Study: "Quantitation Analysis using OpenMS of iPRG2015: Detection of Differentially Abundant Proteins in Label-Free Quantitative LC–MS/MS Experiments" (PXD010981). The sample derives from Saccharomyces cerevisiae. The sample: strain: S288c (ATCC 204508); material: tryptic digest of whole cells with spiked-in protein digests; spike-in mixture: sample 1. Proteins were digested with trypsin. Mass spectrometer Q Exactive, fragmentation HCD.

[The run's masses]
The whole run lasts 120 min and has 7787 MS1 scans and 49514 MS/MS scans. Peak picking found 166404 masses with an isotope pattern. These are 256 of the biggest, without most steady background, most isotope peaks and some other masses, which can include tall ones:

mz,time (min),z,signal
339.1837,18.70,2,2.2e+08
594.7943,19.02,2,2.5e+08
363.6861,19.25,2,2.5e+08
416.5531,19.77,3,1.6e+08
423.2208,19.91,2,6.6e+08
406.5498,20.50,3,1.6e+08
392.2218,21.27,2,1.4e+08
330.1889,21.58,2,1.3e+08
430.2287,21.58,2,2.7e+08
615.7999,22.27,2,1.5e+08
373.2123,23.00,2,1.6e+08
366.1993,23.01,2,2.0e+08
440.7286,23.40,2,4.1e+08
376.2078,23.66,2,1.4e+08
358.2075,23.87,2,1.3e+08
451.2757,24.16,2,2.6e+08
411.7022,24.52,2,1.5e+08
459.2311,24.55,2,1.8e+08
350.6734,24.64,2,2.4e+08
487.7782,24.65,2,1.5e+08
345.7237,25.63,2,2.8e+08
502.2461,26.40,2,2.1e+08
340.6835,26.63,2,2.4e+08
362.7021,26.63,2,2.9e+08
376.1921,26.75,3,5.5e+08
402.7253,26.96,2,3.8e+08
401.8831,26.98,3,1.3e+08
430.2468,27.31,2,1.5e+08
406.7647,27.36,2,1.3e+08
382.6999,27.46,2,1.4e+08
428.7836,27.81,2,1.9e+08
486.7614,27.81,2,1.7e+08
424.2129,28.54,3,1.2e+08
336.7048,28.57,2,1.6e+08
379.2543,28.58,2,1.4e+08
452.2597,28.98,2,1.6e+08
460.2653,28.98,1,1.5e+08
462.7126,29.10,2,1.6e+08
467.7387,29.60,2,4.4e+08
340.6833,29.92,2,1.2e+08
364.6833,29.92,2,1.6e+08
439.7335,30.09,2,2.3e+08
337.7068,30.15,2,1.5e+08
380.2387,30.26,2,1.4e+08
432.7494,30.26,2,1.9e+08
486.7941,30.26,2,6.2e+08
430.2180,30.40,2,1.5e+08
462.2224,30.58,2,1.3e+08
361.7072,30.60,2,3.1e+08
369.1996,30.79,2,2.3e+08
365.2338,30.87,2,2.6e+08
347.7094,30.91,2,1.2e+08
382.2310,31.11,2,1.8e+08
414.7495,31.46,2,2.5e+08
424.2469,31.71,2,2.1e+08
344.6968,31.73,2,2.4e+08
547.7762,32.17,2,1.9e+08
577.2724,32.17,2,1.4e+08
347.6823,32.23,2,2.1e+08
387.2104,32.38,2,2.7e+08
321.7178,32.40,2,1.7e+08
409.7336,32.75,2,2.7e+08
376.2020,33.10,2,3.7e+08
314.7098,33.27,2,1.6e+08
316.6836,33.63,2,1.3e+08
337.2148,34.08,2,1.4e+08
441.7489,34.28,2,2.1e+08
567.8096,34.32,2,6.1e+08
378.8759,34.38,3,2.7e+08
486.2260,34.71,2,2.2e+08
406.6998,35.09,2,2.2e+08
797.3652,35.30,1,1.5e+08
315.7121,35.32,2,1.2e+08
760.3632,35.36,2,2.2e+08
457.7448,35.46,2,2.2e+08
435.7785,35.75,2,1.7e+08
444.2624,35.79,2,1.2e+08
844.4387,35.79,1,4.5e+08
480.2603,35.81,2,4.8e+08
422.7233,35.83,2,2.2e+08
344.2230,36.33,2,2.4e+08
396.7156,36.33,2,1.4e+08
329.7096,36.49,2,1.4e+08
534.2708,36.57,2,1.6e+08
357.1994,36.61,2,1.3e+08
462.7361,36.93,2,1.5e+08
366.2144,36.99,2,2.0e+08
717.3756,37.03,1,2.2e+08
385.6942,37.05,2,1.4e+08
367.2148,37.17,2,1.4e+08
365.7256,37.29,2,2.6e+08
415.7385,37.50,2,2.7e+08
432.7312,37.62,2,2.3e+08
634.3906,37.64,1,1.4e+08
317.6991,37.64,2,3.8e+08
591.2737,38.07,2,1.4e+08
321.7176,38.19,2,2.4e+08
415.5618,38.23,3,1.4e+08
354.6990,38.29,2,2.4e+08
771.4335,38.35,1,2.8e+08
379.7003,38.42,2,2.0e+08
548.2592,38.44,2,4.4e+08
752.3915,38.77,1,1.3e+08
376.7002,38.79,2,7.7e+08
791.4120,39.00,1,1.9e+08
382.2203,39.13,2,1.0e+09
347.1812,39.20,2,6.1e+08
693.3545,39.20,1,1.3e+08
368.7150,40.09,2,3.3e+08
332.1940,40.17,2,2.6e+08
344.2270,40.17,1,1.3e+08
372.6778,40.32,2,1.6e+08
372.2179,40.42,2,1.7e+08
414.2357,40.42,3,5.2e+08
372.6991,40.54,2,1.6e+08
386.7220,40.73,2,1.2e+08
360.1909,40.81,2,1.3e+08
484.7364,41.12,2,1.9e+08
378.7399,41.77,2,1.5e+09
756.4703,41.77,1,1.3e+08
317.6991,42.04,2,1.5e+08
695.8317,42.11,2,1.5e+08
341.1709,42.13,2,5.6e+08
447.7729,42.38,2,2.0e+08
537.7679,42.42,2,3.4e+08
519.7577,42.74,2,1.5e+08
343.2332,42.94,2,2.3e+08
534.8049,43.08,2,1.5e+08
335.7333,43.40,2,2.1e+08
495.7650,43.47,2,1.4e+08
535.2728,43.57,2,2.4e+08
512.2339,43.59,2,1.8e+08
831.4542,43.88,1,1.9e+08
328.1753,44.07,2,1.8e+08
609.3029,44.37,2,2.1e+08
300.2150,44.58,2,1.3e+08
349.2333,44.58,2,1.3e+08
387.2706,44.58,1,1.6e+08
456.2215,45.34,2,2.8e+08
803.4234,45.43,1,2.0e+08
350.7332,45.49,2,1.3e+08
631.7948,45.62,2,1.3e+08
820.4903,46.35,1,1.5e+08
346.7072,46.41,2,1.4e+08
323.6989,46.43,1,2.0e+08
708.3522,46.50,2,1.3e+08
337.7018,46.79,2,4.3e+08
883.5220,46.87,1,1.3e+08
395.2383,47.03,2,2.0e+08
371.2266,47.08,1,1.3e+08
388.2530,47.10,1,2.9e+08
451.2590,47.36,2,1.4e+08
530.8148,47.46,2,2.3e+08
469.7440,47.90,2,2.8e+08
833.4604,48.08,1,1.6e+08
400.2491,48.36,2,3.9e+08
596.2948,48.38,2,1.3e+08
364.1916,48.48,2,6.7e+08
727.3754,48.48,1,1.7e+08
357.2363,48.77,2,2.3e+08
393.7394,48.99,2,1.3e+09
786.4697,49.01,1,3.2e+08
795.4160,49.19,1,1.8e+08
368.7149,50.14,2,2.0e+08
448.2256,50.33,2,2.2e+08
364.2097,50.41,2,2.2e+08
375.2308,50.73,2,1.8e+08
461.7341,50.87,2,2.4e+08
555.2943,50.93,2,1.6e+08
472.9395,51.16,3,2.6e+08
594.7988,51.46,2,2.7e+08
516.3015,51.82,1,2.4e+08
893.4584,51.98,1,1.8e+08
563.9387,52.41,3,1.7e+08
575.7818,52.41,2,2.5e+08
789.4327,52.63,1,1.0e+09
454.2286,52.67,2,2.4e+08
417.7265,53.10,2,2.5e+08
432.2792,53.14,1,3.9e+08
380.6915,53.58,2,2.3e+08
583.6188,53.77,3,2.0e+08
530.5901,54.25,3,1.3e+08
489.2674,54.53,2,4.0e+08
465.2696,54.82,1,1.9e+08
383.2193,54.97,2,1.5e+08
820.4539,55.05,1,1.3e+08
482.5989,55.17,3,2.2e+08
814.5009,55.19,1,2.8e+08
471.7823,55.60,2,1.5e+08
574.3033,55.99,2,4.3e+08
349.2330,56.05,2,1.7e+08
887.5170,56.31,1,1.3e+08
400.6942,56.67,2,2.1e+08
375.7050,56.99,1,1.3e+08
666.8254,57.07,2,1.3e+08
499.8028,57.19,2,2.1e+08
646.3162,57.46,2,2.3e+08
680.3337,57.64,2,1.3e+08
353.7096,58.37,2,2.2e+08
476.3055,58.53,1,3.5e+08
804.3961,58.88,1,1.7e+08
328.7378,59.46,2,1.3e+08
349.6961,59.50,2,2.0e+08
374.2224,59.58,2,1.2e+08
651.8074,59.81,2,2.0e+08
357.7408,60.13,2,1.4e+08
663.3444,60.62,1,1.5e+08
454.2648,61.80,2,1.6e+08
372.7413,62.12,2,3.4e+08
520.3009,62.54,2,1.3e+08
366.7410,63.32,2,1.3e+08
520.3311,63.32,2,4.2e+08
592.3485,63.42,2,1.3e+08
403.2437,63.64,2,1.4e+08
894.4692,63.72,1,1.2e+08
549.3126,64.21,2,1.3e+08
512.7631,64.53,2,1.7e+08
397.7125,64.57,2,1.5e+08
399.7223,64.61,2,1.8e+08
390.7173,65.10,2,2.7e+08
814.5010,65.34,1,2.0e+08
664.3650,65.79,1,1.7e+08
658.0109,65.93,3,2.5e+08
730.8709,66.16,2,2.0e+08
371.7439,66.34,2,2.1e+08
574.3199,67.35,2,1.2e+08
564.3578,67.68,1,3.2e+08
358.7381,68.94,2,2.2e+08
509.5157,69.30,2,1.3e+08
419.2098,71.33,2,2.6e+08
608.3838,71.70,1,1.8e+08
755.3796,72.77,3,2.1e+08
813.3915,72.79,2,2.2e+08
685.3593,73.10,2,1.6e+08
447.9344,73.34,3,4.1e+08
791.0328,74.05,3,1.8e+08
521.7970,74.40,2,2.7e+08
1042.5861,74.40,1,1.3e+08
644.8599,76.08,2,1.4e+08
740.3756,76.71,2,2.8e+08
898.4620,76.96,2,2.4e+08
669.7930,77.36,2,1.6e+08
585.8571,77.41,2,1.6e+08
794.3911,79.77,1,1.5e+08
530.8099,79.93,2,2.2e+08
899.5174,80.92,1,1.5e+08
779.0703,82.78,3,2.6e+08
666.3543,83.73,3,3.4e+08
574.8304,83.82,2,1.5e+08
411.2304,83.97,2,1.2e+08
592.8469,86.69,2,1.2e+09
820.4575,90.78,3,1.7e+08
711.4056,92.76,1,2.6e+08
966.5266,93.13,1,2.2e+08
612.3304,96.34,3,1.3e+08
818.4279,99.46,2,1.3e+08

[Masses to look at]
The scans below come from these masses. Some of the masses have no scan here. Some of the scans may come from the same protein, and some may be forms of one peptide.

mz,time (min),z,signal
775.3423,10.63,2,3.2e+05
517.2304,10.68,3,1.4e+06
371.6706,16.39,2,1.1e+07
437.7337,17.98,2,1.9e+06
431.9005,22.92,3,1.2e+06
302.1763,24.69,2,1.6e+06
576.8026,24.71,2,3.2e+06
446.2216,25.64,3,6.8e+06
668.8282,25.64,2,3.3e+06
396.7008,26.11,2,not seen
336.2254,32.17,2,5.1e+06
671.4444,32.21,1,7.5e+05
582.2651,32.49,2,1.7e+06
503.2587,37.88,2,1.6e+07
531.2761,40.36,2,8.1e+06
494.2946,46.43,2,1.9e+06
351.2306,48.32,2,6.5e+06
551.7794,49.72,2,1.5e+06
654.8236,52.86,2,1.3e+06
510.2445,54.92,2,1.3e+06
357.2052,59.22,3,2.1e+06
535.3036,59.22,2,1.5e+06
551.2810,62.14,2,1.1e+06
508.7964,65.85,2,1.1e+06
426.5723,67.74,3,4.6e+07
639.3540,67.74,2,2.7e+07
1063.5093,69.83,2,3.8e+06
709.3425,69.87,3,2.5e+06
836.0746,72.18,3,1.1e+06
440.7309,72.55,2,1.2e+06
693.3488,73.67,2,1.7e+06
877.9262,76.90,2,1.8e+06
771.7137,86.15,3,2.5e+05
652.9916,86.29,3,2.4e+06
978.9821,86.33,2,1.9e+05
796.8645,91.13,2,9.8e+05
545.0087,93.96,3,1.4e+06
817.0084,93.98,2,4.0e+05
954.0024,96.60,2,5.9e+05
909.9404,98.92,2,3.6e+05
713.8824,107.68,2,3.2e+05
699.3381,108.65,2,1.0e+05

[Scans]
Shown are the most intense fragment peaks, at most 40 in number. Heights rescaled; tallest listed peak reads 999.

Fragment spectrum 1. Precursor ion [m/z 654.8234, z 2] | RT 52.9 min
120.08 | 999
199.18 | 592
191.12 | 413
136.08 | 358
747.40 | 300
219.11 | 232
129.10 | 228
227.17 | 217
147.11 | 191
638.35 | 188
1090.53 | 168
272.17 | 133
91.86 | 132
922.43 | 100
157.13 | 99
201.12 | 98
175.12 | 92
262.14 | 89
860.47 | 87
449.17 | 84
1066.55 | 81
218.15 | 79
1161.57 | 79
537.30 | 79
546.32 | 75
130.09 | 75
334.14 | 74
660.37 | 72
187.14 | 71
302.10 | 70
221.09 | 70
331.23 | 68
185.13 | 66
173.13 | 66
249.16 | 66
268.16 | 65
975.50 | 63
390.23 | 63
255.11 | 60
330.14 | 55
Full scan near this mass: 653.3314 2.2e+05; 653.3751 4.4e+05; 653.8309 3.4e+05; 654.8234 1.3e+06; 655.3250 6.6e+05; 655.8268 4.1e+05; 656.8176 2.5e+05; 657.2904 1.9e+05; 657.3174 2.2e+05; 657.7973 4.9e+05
Fragment assignments: 147.11 y1, 218.15 y2, 331.23 y3, 546.32 y5, 660.37 y6, 747.40 y7, 860.47 y8, 975.50 y9, 1090.53 y10, 1161.57 y11, 219.11 b2, 334.14 b3, 449.17 b4, 129.10 y1-H2O, 130.09 y1-NH3, 201.12 y2-NH3, 191.12 a2, 157.13 int(LA-CO), 185.13 int(LA), 302.10 int(ADD), 330.14 int(NSQ), 120.08 immonium F
Likeliest peptide: FADDLSNSQLAK - very strong

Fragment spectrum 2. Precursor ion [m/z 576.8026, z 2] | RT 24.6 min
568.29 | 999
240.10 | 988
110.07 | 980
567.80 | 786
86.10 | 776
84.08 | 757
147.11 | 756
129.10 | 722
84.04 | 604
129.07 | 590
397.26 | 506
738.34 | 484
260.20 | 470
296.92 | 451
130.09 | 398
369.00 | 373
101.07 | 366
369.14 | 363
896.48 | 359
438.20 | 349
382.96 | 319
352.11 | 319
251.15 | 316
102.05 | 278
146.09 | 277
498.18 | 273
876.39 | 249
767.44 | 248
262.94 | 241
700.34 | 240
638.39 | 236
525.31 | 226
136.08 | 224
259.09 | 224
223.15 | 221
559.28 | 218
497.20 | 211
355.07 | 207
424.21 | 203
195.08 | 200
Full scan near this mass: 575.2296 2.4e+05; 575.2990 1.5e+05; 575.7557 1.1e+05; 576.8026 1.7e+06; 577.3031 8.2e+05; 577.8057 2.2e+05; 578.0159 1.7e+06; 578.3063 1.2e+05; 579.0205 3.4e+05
Fragment assignments: 147.11 y1, 260.20 y2, 397.26 y3, 525.31 y4, 638.39 y5, 767.44 y6, 896.48 y7, 129.10 y1-H2O, 130.09 y1-NH3, 240.10 b2-NH3, 369.14 b3-NH3, 497.20 b4-H2O, 498.18 b4-NH3, 738.34 b6-H2O, 876.39 b7-NH3, 438.20 b7-H2O(2+), 101.07 a1, 567.80 parent-H2O(2+), 568.29 parent-NH3(2+), 223.15 int(HI-CO), 251.15 int(HI), 259.09 int(EE), 84.04 immonium E-H2O, 84.08 immonium K-NH3, 86.10 immonium L/I, 102.05 immonium E, 110.07 immonium H
Likeliest peptide: QQEEIQHIK - very strong

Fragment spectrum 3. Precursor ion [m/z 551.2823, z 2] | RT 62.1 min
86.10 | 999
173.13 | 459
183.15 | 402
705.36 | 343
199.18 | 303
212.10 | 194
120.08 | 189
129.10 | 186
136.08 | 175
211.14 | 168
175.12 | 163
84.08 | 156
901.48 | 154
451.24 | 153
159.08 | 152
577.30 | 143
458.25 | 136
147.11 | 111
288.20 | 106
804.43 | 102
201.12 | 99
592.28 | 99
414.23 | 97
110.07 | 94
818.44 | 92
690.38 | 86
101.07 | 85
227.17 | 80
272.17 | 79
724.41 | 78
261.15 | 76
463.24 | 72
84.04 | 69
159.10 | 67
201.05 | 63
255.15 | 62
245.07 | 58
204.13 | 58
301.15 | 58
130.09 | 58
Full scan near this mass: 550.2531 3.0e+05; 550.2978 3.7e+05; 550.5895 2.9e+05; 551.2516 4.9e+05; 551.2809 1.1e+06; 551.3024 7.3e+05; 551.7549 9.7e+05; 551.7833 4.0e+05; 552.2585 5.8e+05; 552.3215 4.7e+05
Fragment assignments: 147.11 y1, 204.13 y2, 261.15 y3, 463.24 y5, 592.28 y6, 705.36 y7, 818.44 y8, 458.25 y9(2+), 129.10 y1-H2O, 130.09 y1-NH3, 159.08 a2, 84.04 immonium E-H2O, 84.08 immonium K-NH3, 86.10 immonium L/I
Likeliest peptide: DAPIIEMAGGK - very strong

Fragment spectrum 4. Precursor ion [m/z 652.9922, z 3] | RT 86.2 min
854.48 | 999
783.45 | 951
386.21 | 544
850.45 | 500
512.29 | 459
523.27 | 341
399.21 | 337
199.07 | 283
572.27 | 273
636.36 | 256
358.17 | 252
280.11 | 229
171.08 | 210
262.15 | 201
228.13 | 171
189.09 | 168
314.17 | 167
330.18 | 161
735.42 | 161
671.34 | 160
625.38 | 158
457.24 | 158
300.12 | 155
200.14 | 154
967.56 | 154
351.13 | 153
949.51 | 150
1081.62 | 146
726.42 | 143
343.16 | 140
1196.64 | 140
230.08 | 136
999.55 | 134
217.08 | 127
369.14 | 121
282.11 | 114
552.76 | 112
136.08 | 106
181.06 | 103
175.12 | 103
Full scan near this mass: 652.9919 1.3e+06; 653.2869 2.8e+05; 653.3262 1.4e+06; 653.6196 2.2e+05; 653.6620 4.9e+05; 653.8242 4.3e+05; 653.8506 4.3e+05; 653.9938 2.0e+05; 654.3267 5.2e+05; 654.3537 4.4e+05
Fragment assignments: 175.12 y1, 262.15 y2, 399.21 y3, 512.29 y4, 625.38 y5, 726.42 y6, 783.45 y7, 854.48 y8, 967.56 y9, 1081.62 y10, 1196.64 y11, 217.08 b2, 199.07 b2-H2O, 300.12 b3-H2O, 189.09 a2, 200.14 int(NL-CO), 228.13 int(NL), 230.08 int(DN), 343.16 int(NLD)
Likeliest peptide: ESTSENLDNLAGTILHSR - very strong

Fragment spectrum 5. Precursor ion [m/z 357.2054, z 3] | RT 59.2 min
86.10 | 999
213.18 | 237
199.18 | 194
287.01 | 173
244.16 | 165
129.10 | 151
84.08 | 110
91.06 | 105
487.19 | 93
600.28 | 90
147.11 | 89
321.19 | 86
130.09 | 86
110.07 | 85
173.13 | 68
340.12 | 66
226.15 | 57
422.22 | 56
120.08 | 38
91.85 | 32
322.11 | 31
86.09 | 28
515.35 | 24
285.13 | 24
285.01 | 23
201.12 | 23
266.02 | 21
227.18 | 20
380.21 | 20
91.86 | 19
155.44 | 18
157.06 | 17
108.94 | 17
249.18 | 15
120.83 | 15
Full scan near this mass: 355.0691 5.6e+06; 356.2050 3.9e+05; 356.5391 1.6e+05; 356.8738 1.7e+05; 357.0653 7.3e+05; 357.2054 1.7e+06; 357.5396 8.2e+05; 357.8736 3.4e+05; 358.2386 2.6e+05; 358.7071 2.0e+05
Fragment assignments: 147.11 y1, 244.16 y2, 321.19 y5(2+), 422.22 y7(2+), 227.18 b2, 129.10 y1-H2O, 130.09 y1-NH3, 226.15 y2-H2O, 199.18 a2, 173.13 int(IS-CO), 201.12 int(IS), 285.13 int(HF), 322.11 int(SDH-H2O), 340.12 int(SDH), 487.19 int(SDHF), 84.08 immonium K-NH3, 86.10 immonium L/I, 110.07 immonium H, 120.08 immonium F
Likeliest peptide: LISDHFLPK - strong

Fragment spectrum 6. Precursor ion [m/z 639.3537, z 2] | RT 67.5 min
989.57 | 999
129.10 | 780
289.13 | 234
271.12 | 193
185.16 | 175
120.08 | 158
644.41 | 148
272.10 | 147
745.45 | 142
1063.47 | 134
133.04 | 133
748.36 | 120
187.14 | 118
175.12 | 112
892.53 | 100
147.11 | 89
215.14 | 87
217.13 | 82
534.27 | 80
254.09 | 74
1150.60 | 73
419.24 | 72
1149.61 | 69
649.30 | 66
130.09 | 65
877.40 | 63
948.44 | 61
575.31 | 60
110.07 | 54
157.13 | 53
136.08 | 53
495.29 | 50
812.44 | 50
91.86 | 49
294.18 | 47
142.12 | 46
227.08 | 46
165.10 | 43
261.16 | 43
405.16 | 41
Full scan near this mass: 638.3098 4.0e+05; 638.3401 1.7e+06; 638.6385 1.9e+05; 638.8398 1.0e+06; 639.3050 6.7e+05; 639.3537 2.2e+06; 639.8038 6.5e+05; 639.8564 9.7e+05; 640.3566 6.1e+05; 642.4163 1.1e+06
Fragment assignments: 175.12 y1, 644.41 y6, 745.45 y7, 892.53 y8, 989.57 y9, 495.29 y9(2+), 1149.61 y10, 575.31 y10(2+), 289.13 b2, 271.12 b2-H2O, 272.10 b2-NH3, 405.16 int(C[+57.0215]PF), 120.08 immonium F, 133.04 immonium C(cam), 1150.60 y10 13C
Likeliest peptide: KC[+57.0215]PFTGLVSIR - very strong

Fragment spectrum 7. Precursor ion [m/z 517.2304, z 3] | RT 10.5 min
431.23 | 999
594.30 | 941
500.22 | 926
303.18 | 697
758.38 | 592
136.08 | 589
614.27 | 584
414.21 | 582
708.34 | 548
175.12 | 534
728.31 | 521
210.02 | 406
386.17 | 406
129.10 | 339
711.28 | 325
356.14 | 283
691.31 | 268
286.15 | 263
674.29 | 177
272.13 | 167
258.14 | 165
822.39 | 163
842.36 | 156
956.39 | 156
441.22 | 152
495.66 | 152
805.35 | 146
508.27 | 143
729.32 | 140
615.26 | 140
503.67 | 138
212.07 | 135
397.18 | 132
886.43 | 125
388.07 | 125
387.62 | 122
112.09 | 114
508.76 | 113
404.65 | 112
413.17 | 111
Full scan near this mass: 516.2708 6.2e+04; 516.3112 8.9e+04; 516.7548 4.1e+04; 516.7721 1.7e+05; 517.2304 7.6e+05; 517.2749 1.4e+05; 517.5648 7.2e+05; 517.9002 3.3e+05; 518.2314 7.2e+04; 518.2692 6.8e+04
Fragment assignments: 175.12 y1, 303.18 y2, 431.23 y3, 594.30 y4, 708.34 y5, 822.39 y6, 272.13 b2, 386.17 b3, 500.22 b4, 614.27 b5, 728.31 b6, 842.36 b7, 956.39 b8, 286.15 y2-NH3, 414.21 y3-NH3, 691.31 y5-NH3, 805.35 y6-NH3, 711.28 b6-NH3, 356.14 b6-NH3(2+), 413.17 b7-NH3(2+), 615.26 b10-H2O(2+), 112.09 immonium R-NH3, 136.08 immonium Y
Likeliest peptide: RDNNNNNNYQQR - very strong

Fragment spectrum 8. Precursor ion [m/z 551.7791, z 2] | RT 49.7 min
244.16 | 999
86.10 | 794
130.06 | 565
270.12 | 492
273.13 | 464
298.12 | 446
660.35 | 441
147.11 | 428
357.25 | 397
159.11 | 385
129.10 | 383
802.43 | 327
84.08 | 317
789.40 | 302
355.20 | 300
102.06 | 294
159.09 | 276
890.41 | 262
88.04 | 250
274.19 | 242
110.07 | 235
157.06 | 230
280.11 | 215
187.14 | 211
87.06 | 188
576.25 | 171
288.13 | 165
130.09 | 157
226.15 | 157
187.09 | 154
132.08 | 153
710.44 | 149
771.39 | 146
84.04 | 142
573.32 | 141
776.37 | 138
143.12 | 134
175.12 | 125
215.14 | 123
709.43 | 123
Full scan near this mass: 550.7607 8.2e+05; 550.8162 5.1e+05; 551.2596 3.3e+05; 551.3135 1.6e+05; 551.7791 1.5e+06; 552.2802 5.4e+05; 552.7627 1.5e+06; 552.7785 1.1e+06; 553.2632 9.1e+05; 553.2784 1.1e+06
Fragment assignments: 147.11 y1, 357.25 y3, 802.43 y7, 129.10 y1-H2O, 130.09 y1-NH3, 87.06 a1, 273.13 a2, 84.04 immonium E-H2O, 84.08 immonium K-NH3, 86.10 immonium L/I, 102.06 immonium E, 159.09 immonium W
Likeliest peptide: NWNETTPLK - strong

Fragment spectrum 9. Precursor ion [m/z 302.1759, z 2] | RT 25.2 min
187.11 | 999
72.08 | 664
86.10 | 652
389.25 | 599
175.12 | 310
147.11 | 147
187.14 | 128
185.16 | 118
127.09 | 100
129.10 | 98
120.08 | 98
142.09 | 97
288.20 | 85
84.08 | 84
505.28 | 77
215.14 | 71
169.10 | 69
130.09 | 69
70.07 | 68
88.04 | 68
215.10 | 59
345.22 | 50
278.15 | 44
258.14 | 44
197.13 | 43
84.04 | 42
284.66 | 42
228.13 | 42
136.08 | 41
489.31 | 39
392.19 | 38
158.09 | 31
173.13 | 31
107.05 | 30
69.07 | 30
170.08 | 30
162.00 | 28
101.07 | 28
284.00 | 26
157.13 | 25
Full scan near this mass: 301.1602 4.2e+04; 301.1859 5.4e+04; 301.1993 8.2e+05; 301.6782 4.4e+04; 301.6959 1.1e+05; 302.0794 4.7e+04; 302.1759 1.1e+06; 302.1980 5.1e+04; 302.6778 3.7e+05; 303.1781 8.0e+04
Fragment assignments: 147.11 y1, 187.11 b2, 258.14 b3, 129.10 y1-H2O, 130.09 y1-NH3, 169.10 b2-H2O, 72.08 immonium V, 84.08 immonium K-NH3
Likeliest peptide: VSAAAGK - moderate

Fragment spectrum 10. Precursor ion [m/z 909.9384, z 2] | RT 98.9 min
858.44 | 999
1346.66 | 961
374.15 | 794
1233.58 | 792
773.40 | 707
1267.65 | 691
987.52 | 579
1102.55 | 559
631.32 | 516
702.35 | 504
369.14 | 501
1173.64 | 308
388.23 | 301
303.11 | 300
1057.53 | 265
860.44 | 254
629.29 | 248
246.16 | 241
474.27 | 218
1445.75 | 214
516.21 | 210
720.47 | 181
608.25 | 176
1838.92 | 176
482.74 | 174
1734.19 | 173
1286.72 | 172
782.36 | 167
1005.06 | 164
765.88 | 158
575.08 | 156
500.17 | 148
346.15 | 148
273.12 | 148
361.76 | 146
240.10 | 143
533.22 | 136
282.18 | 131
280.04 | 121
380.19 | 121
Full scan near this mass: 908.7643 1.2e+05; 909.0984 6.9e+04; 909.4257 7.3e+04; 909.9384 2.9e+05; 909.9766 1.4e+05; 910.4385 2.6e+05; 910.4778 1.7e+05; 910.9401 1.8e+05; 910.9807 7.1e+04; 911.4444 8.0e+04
Fragment assignments: 388.23 y3, 631.32 y6, 702.35 y7, 773.40 y8, 987.52 y10, 1102.55 y11, 1233.58 y12, 1346.66 y13, 1445.75 y14, 303.11 b3, 374.15 b4, 346.15 a4
Likeliest peptide: GMNAVLMDTLAAAGDVNR - strong

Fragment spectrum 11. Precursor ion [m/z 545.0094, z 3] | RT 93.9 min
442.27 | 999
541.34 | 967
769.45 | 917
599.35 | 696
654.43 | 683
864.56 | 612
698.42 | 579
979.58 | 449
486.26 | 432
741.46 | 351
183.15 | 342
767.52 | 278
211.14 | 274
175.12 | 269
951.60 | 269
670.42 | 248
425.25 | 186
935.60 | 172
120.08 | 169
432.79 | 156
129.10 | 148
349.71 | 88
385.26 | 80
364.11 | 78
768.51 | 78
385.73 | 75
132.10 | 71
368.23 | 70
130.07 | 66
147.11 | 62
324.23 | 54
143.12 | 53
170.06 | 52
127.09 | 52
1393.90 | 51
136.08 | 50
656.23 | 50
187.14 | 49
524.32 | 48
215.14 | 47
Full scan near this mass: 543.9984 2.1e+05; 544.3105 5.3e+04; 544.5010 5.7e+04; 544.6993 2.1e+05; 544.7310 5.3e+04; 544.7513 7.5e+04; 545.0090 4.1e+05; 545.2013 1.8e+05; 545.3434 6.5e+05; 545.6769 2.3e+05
Fragment assignments: 175.12 y1, 385.26 y3, 442.27 y4, 541.34 y5, 654.43 y6, 767.52 y7, 864.56 y8, 432.79 y8(2+), 935.60 y9, 486.26 b4, 599.35 b5, 698.42 b6, 349.71 b6(2+), 769.45 b7, 979.58 b9, 368.23 y3-NH3, 425.25 y4-NH3, 524.32 y5-NH3, 127.09 b2-NH3(2+), 670.42 a6, 741.46 a7, 951.60 a9, 183.15 int(PL-CO), 211.14 int(PL), 324.23 int(PLL)
Likeliest peptide: RLSEIVAPLLVGPIR - very strong

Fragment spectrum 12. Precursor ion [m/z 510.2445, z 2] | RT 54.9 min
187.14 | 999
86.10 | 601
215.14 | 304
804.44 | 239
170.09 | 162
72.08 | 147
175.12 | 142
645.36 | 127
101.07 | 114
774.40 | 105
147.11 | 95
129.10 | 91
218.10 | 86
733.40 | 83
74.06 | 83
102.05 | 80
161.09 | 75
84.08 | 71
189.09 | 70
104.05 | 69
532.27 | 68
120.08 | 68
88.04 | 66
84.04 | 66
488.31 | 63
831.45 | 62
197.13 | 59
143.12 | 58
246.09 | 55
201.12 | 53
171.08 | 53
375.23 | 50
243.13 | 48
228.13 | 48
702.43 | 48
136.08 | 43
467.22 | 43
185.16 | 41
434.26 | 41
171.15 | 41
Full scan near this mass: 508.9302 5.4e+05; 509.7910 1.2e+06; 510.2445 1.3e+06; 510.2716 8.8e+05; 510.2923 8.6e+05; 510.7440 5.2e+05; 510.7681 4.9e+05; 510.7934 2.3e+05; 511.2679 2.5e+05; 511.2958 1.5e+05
Fragment assignments: 175.12 y1, 532.27 y4, 645.36 y5, 774.40 y6, 246.09 b2, 218.10 a2, 84.04 immonium E-H2O, 86.10 immonium L/I, 88.04 immonium D, 102.05 immonium E, 104.05 immonium M
Likeliest peptide: NMEIELDR - very strong

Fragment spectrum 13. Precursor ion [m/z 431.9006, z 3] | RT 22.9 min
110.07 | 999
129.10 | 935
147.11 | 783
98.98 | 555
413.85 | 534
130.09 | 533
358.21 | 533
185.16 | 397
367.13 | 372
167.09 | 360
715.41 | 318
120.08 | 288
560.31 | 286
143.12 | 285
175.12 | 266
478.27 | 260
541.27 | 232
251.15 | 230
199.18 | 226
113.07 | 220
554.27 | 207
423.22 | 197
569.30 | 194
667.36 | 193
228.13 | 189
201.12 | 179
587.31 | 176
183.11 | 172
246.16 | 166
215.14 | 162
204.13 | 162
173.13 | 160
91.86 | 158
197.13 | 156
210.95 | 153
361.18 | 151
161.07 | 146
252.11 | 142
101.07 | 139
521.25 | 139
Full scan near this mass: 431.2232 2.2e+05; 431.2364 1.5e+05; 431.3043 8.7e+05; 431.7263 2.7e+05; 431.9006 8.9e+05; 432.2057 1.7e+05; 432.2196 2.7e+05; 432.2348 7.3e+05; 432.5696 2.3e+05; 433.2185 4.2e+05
Fragment assignments: 147.11 y1, 715.41 y6, 358.21 y6(2+), 541.27 y9(2+), 361.18 y9(3+), 129.10 y1-H2O, 130.09 y1-NH3, 185.16 a2, 367.13 int(HND), 569.30 int(PSRLD), 110.07 immonium H
Likeliest peptide: VLHNDPSRLDK - strong

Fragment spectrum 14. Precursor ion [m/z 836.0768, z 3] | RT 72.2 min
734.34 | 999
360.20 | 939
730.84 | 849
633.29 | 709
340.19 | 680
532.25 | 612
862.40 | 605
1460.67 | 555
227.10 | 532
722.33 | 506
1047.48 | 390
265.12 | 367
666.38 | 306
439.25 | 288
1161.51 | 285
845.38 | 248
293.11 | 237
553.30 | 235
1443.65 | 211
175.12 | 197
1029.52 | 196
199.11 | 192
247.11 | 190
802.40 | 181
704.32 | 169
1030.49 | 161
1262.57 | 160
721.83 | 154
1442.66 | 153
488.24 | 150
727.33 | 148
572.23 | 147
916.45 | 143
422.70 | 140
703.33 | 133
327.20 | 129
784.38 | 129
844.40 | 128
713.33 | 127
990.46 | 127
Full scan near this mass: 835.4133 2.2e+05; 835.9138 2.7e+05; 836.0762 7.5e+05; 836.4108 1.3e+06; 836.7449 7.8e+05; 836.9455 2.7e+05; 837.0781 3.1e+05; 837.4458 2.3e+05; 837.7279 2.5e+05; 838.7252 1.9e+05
Fragment assignments: none
Likeliest peptide: none found

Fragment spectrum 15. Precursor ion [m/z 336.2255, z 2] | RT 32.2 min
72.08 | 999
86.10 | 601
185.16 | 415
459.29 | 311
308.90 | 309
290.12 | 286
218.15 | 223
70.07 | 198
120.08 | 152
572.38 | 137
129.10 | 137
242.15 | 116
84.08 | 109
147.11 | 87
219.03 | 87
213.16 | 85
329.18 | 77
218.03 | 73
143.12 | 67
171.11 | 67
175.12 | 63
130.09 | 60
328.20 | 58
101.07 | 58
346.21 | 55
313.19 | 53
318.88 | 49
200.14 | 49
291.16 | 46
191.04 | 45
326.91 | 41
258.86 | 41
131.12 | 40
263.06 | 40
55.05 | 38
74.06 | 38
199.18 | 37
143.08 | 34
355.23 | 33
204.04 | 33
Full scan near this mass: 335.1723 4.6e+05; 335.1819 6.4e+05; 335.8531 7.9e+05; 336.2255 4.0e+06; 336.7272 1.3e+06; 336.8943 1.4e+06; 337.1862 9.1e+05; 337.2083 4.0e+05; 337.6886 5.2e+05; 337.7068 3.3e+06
Fragment assignments: 147.11 y1, 218.15 y2, 346.21 y4, 459.29 y5, 572.38 y6, 213.16 b2, 129.10 y1-H2O, 130.09 y1-NH3, 200.14 y2-H2O, 328.20 y4-H2O, 329.18 y4-NH3, 185.16 a2, 143.08 int(AA), 143.12 int(LG-CO), 171.11 int(LG), 242.15 int(LGA), 313.19 int(LGAA), 355.23 int(ILGA), 72.08 immonium V, 84.08 immonium K-NH3, 86.10 immonium L/I
Likeliest peptide: VILGAAK - strong

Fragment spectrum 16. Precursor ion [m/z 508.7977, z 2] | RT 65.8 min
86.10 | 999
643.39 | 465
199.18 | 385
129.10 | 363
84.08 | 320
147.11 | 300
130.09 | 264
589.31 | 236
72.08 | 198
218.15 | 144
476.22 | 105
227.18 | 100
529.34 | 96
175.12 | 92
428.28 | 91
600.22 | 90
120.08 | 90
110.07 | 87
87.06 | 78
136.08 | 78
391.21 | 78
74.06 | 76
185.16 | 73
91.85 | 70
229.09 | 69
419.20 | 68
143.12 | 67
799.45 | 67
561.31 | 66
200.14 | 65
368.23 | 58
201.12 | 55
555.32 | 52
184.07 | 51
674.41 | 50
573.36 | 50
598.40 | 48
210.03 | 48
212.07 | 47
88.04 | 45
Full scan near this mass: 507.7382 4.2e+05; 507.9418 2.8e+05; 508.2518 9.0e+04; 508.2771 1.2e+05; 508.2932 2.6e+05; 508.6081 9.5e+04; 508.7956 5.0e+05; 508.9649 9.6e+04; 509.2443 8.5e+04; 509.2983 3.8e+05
Fragment assignments: 147.11 y1, 218.15 y2, 428.28 y4, 368.23 y7(2+), 419.20 b4, 476.22 b5, 589.31 b6, 799.45 b8, 129.10 y1-H2O, 130.09 y1-NH3, 200.14 y2-H2O, 201.12 y2-NH3, 391.21 a4, 561.31 a6, 84.08 immonium K-NH3, 86.10 immonium L/I, 110.07 immonium H
Likeliest peptide: [-17.0265]-QLGHGLPLAK - very strong

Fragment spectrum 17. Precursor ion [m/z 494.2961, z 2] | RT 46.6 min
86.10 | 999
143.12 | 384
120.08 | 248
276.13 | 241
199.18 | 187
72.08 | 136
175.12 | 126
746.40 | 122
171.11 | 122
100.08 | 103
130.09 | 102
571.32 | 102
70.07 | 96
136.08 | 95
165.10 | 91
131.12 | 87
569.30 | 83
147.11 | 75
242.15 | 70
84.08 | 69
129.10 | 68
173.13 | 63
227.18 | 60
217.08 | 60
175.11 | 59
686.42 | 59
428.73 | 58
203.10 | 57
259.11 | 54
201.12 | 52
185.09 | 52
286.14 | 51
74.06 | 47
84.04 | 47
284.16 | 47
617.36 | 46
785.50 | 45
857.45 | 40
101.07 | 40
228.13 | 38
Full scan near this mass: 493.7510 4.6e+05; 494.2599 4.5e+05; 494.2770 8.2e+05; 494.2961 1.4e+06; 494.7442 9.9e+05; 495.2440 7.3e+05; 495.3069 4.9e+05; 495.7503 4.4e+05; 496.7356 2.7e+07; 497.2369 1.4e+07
Fragment assignments: 147.11 y1, 686.42 y6, 785.50 y7, 203.10 b2, 129.10 y1-H2O, 130.09 y1-NH3, 201.12 y2-NH3, 185.09 b2-H2O, 284.16 b3-H2O, 74.06 a1, 175.11 a2, 72.08 immonium V, 84.04 immonium Q-NH3, 84.08 immonium K-NH3, 86.10 immonium L/I, 101.07 immonium Q
Likeliest peptide: TTVVQQLAK - strong

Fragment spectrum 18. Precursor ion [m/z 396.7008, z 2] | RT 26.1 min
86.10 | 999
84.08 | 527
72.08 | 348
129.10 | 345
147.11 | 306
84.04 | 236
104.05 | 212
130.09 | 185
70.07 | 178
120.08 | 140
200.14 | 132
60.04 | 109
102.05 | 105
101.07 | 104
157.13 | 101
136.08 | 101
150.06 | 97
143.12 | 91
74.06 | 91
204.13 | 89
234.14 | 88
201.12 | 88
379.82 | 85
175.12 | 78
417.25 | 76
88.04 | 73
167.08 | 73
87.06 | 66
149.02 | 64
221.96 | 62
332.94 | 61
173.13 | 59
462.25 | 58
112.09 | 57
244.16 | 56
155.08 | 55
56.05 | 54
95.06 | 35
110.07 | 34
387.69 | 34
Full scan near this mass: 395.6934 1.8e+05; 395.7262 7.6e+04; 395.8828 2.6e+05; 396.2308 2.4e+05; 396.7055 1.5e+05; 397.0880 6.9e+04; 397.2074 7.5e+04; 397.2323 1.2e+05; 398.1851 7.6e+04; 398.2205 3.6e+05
Fragment assignments: 147.11 y1, 234.14 y2, 462.25 y4, 129.10 y1-H2O, 130.09 y1-NH3, 101.07 a1, 387.69 parent-H2O(2+), 60.04 immonium S, 84.04 immonium Q-NH3, 84.08 immonium K-NH3, 86.10 immonium L/I, 88.04 immonium D, 104.05 immonium M
Likeliest peptide: QAMDLSK - weak

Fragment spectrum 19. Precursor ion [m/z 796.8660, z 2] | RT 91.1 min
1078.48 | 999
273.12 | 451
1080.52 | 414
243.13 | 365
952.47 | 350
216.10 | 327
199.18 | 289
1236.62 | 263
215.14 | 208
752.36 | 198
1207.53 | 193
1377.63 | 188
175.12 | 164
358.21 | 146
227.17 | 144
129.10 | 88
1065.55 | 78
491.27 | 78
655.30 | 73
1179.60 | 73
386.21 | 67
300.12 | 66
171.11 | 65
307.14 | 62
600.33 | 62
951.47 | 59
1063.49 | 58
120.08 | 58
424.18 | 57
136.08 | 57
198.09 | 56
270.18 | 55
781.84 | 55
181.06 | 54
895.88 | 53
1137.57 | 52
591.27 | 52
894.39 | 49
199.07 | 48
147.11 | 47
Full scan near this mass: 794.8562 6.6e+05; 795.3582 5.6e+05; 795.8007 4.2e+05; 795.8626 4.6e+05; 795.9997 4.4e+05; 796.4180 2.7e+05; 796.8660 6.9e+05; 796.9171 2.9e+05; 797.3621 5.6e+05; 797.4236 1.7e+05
Fragment assignments: 175.12 y1, 655.30 y5, 1078.48 y8, 1207.53 y9, 1377.63 y11, 216.10 b2, 273.12 b3, 386.21 b4, 198.09 b2-H2O, 199.07 b2-NH3, 358.21 a4, 171.11 int(GL), 215.14 int(LE-CO), 243.13 int(LE), 424.18 int(PYY), 120.08 immonium F, 136.08 immonium Y
Likeliest peptide: SQGLEPYYMFMAR - very strong

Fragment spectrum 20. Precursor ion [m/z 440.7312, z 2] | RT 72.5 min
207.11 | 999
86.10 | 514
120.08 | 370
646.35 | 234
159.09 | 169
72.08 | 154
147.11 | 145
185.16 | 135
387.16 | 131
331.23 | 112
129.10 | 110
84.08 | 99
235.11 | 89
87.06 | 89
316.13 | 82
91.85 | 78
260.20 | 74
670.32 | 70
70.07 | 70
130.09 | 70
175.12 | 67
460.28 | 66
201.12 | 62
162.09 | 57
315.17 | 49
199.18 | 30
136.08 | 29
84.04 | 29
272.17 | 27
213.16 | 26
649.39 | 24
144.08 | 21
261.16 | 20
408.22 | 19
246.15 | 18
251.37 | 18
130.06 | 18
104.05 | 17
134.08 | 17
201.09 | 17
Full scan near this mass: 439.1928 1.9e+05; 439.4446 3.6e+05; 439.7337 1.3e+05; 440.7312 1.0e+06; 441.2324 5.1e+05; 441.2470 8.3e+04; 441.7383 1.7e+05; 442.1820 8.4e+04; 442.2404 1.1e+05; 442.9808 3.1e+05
Fragment assignments: 147.11 y1, 260.20 y2, 331.23 y3, 460.28 y4, 646.35 y5, 235.11 b2, 129.10 y1-H2O, 130.09 y1-NH3, 315.17 y5-NH3(2+), 207.11 a2, 201.09 int(EA), 316.13 int(WE), 387.16 int(WEA), 84.04 immonium E-H2O, 84.08 immonium K-NH3, 86.10 immonium L/I, 120.08 immonium F, 159.09 immonium W
Likeliest peptide: SFWEALK - very strong

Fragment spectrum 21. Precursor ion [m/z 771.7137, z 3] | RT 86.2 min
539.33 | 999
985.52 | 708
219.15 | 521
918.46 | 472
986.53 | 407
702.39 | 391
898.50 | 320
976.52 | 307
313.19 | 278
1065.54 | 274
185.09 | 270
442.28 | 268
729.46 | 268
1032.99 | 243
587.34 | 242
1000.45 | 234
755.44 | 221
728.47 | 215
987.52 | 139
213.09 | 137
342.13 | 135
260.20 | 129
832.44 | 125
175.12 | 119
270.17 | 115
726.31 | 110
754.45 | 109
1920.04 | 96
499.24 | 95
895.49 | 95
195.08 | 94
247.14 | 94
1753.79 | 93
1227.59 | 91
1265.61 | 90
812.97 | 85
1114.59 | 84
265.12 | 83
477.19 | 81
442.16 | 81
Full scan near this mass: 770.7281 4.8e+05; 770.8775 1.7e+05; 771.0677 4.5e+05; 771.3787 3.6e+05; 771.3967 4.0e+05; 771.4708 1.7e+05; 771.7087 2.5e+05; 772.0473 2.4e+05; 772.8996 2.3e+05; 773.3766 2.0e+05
Fragment assignments: none
Likeliest peptide: unknown

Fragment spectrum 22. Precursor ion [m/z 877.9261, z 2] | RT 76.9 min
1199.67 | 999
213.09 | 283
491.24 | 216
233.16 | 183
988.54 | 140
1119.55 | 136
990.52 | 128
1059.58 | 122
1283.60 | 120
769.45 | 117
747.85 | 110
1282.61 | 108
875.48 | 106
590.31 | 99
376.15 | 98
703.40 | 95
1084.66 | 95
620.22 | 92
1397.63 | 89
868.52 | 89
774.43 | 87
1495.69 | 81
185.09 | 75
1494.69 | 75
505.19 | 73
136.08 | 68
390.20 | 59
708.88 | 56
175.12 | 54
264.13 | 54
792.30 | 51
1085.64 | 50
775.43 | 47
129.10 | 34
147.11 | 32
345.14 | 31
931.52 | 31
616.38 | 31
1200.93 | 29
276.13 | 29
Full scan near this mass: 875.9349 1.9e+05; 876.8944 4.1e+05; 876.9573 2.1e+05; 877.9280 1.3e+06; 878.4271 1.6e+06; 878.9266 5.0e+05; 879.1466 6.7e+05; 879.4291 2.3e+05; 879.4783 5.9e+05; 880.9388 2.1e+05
Fragment assignments: 147.11 y1, 390.20 y3, 491.24 y4, 590.31 y5, 703.40 y6, 774.43 y7, 875.48 y8, 990.52 y9, 1119.55 y10, 1282.61 y11, 1397.63 y12, 1494.69 y13, 747.85 y13(2+), 129.10 y1-H2O, 233.16 a2, 345.14 int(TNE), 376.15 int(PDY), 505.19 int(PDYE), 620.22 int(PDYED), 136.08 immonium Y, 1495.69 y13 13C
Likeliest peptide: LFPDYEDTALVTNEK - very strong

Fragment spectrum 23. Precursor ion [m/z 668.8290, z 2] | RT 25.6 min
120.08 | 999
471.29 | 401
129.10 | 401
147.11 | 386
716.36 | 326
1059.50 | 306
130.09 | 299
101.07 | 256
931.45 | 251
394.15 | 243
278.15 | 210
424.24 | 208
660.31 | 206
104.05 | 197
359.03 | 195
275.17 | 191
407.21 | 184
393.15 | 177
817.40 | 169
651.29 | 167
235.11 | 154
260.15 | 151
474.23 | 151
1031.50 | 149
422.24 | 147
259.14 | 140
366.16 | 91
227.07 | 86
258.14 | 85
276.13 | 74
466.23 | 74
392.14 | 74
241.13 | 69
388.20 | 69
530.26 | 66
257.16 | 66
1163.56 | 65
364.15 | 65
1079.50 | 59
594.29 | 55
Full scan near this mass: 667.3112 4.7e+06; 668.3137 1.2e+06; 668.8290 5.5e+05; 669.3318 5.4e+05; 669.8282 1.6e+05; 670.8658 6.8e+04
Fragment assignments: 147.11 y1, 278.15 y2, 1079.50 y9, 474.23 b4, 716.36 b6, 817.40 b7, 931.45 b8, 466.23 b8(2+), 1059.50 b9, 530.26 b9(2+), 129.10 y1-H2O, 130.09 y1-NH3, 388.20 y3-H2O, 241.13 b2-NH3, 660.31 parent-NH3(2+), 101.07 immonium Q, 104.05 immonium M
Likeliest peptide: TRSELETNQMK - very strong

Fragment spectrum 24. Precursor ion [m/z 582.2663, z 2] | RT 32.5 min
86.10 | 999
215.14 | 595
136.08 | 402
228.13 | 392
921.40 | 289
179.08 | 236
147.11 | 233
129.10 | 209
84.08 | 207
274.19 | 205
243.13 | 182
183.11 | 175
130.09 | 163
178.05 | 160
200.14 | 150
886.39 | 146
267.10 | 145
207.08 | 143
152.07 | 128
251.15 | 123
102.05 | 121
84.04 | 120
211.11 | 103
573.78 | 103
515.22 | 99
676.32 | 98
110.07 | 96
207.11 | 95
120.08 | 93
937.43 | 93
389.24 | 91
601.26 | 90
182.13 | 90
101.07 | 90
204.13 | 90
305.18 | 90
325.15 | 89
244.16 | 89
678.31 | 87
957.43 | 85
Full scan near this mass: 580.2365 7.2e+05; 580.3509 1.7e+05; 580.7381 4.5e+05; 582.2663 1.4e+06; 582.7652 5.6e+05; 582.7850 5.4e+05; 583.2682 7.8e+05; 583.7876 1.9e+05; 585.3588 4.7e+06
Fragment assignments: 147.11 y1, 389.24 y3, 678.31 y5, 921.40 y7, 243.13 b2, 129.10 y1-H2O, 130.09 y1-NH3, 215.14 a2, 84.04 immonium E-H2O, 84.08 immonium K-NH3, 86.10 immonium L/I, 102.05 immonium E
Likeliest peptide: LENEC[+57.0215]ELEK - very strong

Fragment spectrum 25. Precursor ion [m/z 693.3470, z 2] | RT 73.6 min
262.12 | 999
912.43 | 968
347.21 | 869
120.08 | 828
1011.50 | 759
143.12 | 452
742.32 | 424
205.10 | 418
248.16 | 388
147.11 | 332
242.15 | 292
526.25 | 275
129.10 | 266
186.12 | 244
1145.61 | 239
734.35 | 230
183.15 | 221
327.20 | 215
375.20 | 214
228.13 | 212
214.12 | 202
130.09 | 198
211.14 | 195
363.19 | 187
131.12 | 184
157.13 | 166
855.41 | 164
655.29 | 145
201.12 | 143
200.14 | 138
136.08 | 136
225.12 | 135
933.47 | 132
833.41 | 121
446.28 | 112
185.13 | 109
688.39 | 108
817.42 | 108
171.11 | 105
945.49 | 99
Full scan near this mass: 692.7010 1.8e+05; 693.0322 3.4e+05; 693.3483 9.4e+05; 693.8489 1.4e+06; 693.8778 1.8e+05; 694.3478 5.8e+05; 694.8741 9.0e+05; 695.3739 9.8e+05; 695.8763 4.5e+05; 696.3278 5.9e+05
Fragment assignments: 147.11 y1, 248.16 y2, 363.19 y3, 526.25 y4, 655.29 y5, 742.32 y6, 855.41 y7, 912.43 y8, 1011.50 y9, 205.10 b2, 262.12 b3, 375.20 b4, 129.10 y1-H2O, 130.09 y1-NH3, 347.21 a4, 143.12 int(GI-CO), 171.11 int(GI), 201.12 int(LS), 228.13 int(GGI), 327.20 int(GGIV), 120.08 immonium F, 136.08 immonium Y
Likeliest peptide: FGGIVGLSEYDTK - very strong

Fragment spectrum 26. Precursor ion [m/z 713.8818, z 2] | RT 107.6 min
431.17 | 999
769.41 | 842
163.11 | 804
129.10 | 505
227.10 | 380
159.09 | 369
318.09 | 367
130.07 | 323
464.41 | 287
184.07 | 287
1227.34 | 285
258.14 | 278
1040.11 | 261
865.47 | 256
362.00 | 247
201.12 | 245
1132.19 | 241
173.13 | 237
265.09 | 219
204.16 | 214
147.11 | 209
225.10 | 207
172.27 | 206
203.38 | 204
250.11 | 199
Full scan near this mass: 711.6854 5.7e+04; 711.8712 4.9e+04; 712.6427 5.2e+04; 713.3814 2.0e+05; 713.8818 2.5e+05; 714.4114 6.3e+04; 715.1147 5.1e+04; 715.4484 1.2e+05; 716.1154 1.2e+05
Fragment assignments: none
Likeliest peptide: unidentified

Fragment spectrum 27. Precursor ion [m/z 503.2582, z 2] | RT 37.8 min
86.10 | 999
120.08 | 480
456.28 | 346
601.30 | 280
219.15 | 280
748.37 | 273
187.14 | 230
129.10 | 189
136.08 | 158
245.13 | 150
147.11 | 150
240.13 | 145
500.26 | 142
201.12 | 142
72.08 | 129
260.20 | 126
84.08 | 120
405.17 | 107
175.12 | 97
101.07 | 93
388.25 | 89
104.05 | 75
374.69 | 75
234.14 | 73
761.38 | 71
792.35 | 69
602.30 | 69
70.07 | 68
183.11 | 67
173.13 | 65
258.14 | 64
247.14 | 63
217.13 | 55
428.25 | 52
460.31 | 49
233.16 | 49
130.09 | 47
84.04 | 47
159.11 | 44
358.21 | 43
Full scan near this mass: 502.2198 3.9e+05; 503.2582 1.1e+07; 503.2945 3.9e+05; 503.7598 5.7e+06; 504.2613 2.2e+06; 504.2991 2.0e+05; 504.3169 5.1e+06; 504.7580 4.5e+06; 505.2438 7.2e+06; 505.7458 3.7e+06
Fragment assignments: 175.12 y1, 500.26 y4, 601.30 y5, 748.37 y6, 374.69 y6(2+), 258.14 b3, 240.13 b3-H2O, 173.13 int(SI-CO), 183.11 int(SI-H2O), 201.12 int(SI), 86.10 immonium L/I, 120.08 immonium F
Likeliest peptide: GSIFTSHTR - very strong

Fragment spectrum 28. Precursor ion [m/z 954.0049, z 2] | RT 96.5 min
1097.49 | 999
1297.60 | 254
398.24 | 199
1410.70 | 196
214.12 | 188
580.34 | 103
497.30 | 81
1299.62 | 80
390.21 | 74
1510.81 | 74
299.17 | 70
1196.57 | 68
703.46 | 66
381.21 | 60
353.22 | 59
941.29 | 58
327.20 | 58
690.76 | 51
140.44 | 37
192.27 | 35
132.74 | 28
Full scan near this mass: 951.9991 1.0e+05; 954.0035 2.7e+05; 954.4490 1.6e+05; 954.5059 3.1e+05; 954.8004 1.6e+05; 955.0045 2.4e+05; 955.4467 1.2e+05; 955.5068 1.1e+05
Fragment assignments: 390.21 y3, 1097.49 y9, 1196.57 y10, 1297.60 y11, 1410.70 y12, 214.12 b2, 327.20 b3, 398.24 b4, 497.30 b5, 381.21 b4-NH3, 299.17 int(NLA)
Likeliest peptide: VNLAVITVPAYFNDSQR - very strong

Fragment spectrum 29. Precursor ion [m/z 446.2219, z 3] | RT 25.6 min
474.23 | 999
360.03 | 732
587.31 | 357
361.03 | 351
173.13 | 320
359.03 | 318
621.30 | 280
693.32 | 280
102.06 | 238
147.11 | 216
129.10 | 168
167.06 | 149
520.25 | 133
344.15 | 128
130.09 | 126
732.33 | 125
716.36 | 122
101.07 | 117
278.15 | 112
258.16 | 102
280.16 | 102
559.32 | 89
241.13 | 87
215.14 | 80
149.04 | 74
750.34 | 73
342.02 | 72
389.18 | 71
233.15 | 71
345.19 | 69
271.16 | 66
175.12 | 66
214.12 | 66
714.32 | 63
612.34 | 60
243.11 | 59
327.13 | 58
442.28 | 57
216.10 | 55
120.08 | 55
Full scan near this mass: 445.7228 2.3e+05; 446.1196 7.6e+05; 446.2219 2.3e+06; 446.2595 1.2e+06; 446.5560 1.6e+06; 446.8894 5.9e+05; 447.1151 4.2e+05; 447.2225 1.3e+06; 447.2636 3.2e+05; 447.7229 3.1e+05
Same neutral mass as scan 23, in a different charge state and at about the same time. The peaks in common include that scan's b4, b6, y1 and y2.
Fragment assignments: 147.11 y1, 278.15 y2, 520.25 y4, 621.30 y5, 750.34 y6, 258.16 b2, 345.19 b3, 474.23 b4, 587.31 b5, 716.36 b6, 129.10 y1-H2O, 130.09 y1-NH3, 389.18 y3-NH3, 732.33 y6-H2O, 241.13 b2-NH3, 559.32 a5, 216.10 int(TN), 243.11 int(NQ), 344.15 int(TNQ), 101.07 immonium Q, 102.06 immonium E
Likeliest peptide: TRSELETNQMK - very strong

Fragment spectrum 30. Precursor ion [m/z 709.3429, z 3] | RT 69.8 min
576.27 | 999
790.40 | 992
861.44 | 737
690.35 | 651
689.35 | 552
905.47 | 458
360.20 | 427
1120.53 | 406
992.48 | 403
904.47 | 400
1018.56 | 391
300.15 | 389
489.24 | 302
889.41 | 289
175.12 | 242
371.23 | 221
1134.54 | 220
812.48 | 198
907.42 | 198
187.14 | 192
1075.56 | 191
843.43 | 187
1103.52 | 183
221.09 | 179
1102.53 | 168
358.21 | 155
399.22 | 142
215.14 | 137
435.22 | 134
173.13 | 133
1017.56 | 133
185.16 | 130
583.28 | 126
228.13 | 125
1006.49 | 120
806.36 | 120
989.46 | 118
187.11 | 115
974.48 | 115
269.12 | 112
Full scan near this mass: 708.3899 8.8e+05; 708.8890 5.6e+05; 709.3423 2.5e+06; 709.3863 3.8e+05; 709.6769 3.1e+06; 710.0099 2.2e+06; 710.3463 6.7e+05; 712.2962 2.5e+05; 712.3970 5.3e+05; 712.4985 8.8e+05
Fragment assignments: 175.12 y1, 360.20 y3, 489.24 y4, 576.27 y5, 689.35 y6, 790.40 y7, 861.44 y8, 992.48 y9, 1120.53 y10, 221.09 b2, 435.22 b4, 806.36 b8, 907.42 b9, 1006.49 b10, 1134.54 b11, 843.43 y8-H2O, 974.48 y9-H2O, 1102.53 y10-H2O, 1103.52 y10-NH3, 889.41 b9-H2O, 989.46 b10-NH3, 187.14 int(LT-CO), 215.14 int(LT), 228.13 int(VQ)
Likeliest peptide: YGLTGEGQTVQMATLSEGQR - very strong

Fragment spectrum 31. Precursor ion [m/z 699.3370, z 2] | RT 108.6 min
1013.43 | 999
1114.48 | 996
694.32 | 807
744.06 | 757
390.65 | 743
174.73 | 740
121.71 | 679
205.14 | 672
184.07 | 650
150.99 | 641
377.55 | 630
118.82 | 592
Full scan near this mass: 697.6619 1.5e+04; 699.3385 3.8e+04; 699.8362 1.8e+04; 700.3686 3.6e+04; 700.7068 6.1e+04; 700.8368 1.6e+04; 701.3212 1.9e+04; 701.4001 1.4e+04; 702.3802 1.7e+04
Fragment assignments: 694.32 y5, 1013.43 y8, 1114.48 y9
Likeliest peptide: GLITGMMGEWFR - strong

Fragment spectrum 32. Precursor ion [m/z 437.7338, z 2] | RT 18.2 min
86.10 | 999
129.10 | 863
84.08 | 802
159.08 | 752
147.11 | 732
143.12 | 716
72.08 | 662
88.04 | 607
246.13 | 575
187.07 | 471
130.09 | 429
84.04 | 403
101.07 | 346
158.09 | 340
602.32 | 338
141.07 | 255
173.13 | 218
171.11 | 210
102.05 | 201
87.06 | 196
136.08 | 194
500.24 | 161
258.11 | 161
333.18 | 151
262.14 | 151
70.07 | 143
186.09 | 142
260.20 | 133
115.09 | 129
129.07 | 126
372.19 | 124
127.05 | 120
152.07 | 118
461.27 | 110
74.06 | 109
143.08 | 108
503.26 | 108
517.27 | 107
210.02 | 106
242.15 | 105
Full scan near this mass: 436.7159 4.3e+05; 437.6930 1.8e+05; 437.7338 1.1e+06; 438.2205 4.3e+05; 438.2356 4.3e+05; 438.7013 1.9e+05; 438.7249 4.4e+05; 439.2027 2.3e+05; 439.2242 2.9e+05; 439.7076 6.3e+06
Fragment assignments: 147.11 y1, 260.20 y2, 186.09 b2, 129.10 y1-H2O, 130.09 y1-NH3, 87.06 a1, 158.09 a2, 74.06 immonium T, 84.04 immonium E-H2O, 84.08 immonium K-NH3, 86.10 immonium L/I, 101.07 immonium Q, 102.05 immonium E
Likeliest peptide: NAQETALK - moderate; else AVQDSNLK - very weak
More than one peptide fits the precursor and some of the fragments.

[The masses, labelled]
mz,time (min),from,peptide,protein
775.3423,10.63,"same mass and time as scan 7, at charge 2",RDNNNNNNYQQR,PUB1
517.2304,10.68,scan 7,RDNNNNNNYQQR,PUB1
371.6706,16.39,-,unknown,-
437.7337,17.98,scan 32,NAQETALK (uncertain),"ETT1, if the peptide is right"
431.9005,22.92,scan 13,VLHNDPSRLDK,ARP2
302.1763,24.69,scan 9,VSAAAGK (uncertain),"RPS11A, if the peptide is right"
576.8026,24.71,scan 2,QQEEIQHIK,ARB1
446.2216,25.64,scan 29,TRSELETNQMK,ARB1
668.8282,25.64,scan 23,TRSELETNQMK,ARB1
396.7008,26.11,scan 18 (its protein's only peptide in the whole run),QAMDLSK (only a guess),"SOG2, if the peptide is right (rests on one peptide)"
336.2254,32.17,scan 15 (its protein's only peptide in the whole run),VILGAAK,PRP45 (rests on one peptide)
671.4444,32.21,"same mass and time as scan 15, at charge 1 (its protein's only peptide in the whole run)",VILGAAK,PRP45 (rests on one peptide)
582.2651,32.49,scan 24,LENEC[+57.0215]ELEK,SLK19
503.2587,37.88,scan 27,GSIFTSHTR,RPL2B
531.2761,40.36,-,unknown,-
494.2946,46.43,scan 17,TTVVQQLAK,MDN1
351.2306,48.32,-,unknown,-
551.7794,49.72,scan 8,NWNETTPLK,DSD1
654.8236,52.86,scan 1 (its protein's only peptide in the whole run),FADDLSNSQLAK,COX20 (rests on one peptide)
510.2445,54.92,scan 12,NMEIELDR,STU2
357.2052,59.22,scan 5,LISDHFLPK,MET5
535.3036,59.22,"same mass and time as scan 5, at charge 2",LISDHFLPK,MET5
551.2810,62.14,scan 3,DAPIIEMAGGK,MRPL24
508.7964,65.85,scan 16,[-17.0265]-QLGHGLPLAK,DSD1
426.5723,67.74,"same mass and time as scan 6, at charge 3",KC[+57.0215]PFTGLVSIR,RPS11A
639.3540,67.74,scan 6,KC[+57.0215]PFTGLVSIR,RPS11A
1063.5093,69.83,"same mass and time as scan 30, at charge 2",YGLTGEGQTVQMATLSEGQR,ARB1
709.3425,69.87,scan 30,YGLTGEGQTVQMATLSEGQR,ARB1
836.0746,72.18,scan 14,unknown,-
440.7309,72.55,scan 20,SFWEALK,MET5
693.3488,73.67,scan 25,FGGIVGLSEYDTK,PDR17
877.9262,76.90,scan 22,LFPDYEDTALVTNEK,MDN1
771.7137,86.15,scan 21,unknown,-
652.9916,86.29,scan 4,ESTSENLDNLAGTILHSR,MDN1
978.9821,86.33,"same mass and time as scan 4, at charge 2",ESTSENLDNLAGTILHSR,MDN1
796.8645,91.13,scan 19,SQGLEPYYMFMAR,MET5
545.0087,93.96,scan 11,RLSEIVAPLLVGPIR,PUF4
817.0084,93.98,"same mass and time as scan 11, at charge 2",RLSEIVAPLLVGPIR,PUF4
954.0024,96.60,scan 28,VNLAVITVPAYFNDSQR,SSQ1
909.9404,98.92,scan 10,GMNAVLMDTLAAAGDVNR,MET5
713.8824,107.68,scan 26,unknown,-
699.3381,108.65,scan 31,GLITGMMGEWFR,HEM14

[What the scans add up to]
- Scans 2, 23, 29 and 30: 3 peptides of ABC transporter ATP-binding protein ARB1 (ARB1, P40024). These scans cover residues 314-324, 329-337 and 502-521 of its 610 residues.
- Scans 4, 17 and 22: 3 peptides of Midasin (MDN1, Q12019). These scans cover residues 39-56, 660-668 and 3181-3195 of its 4910 residues.
- Scans 5, 10, 19 and 20: 4 peptides of Sulfite reductase [NADPH] subunit beta (MET5, P47169). These scans cover residues 748-754, 903-915, 967-984 and 1007-1015 of its 1442 residues.
- Scans 8 and 16: 2 peptides of D-serine dehydratase (DSD1, P53095). These scans cover residues 68-77 and 379-387 of its 428 residues.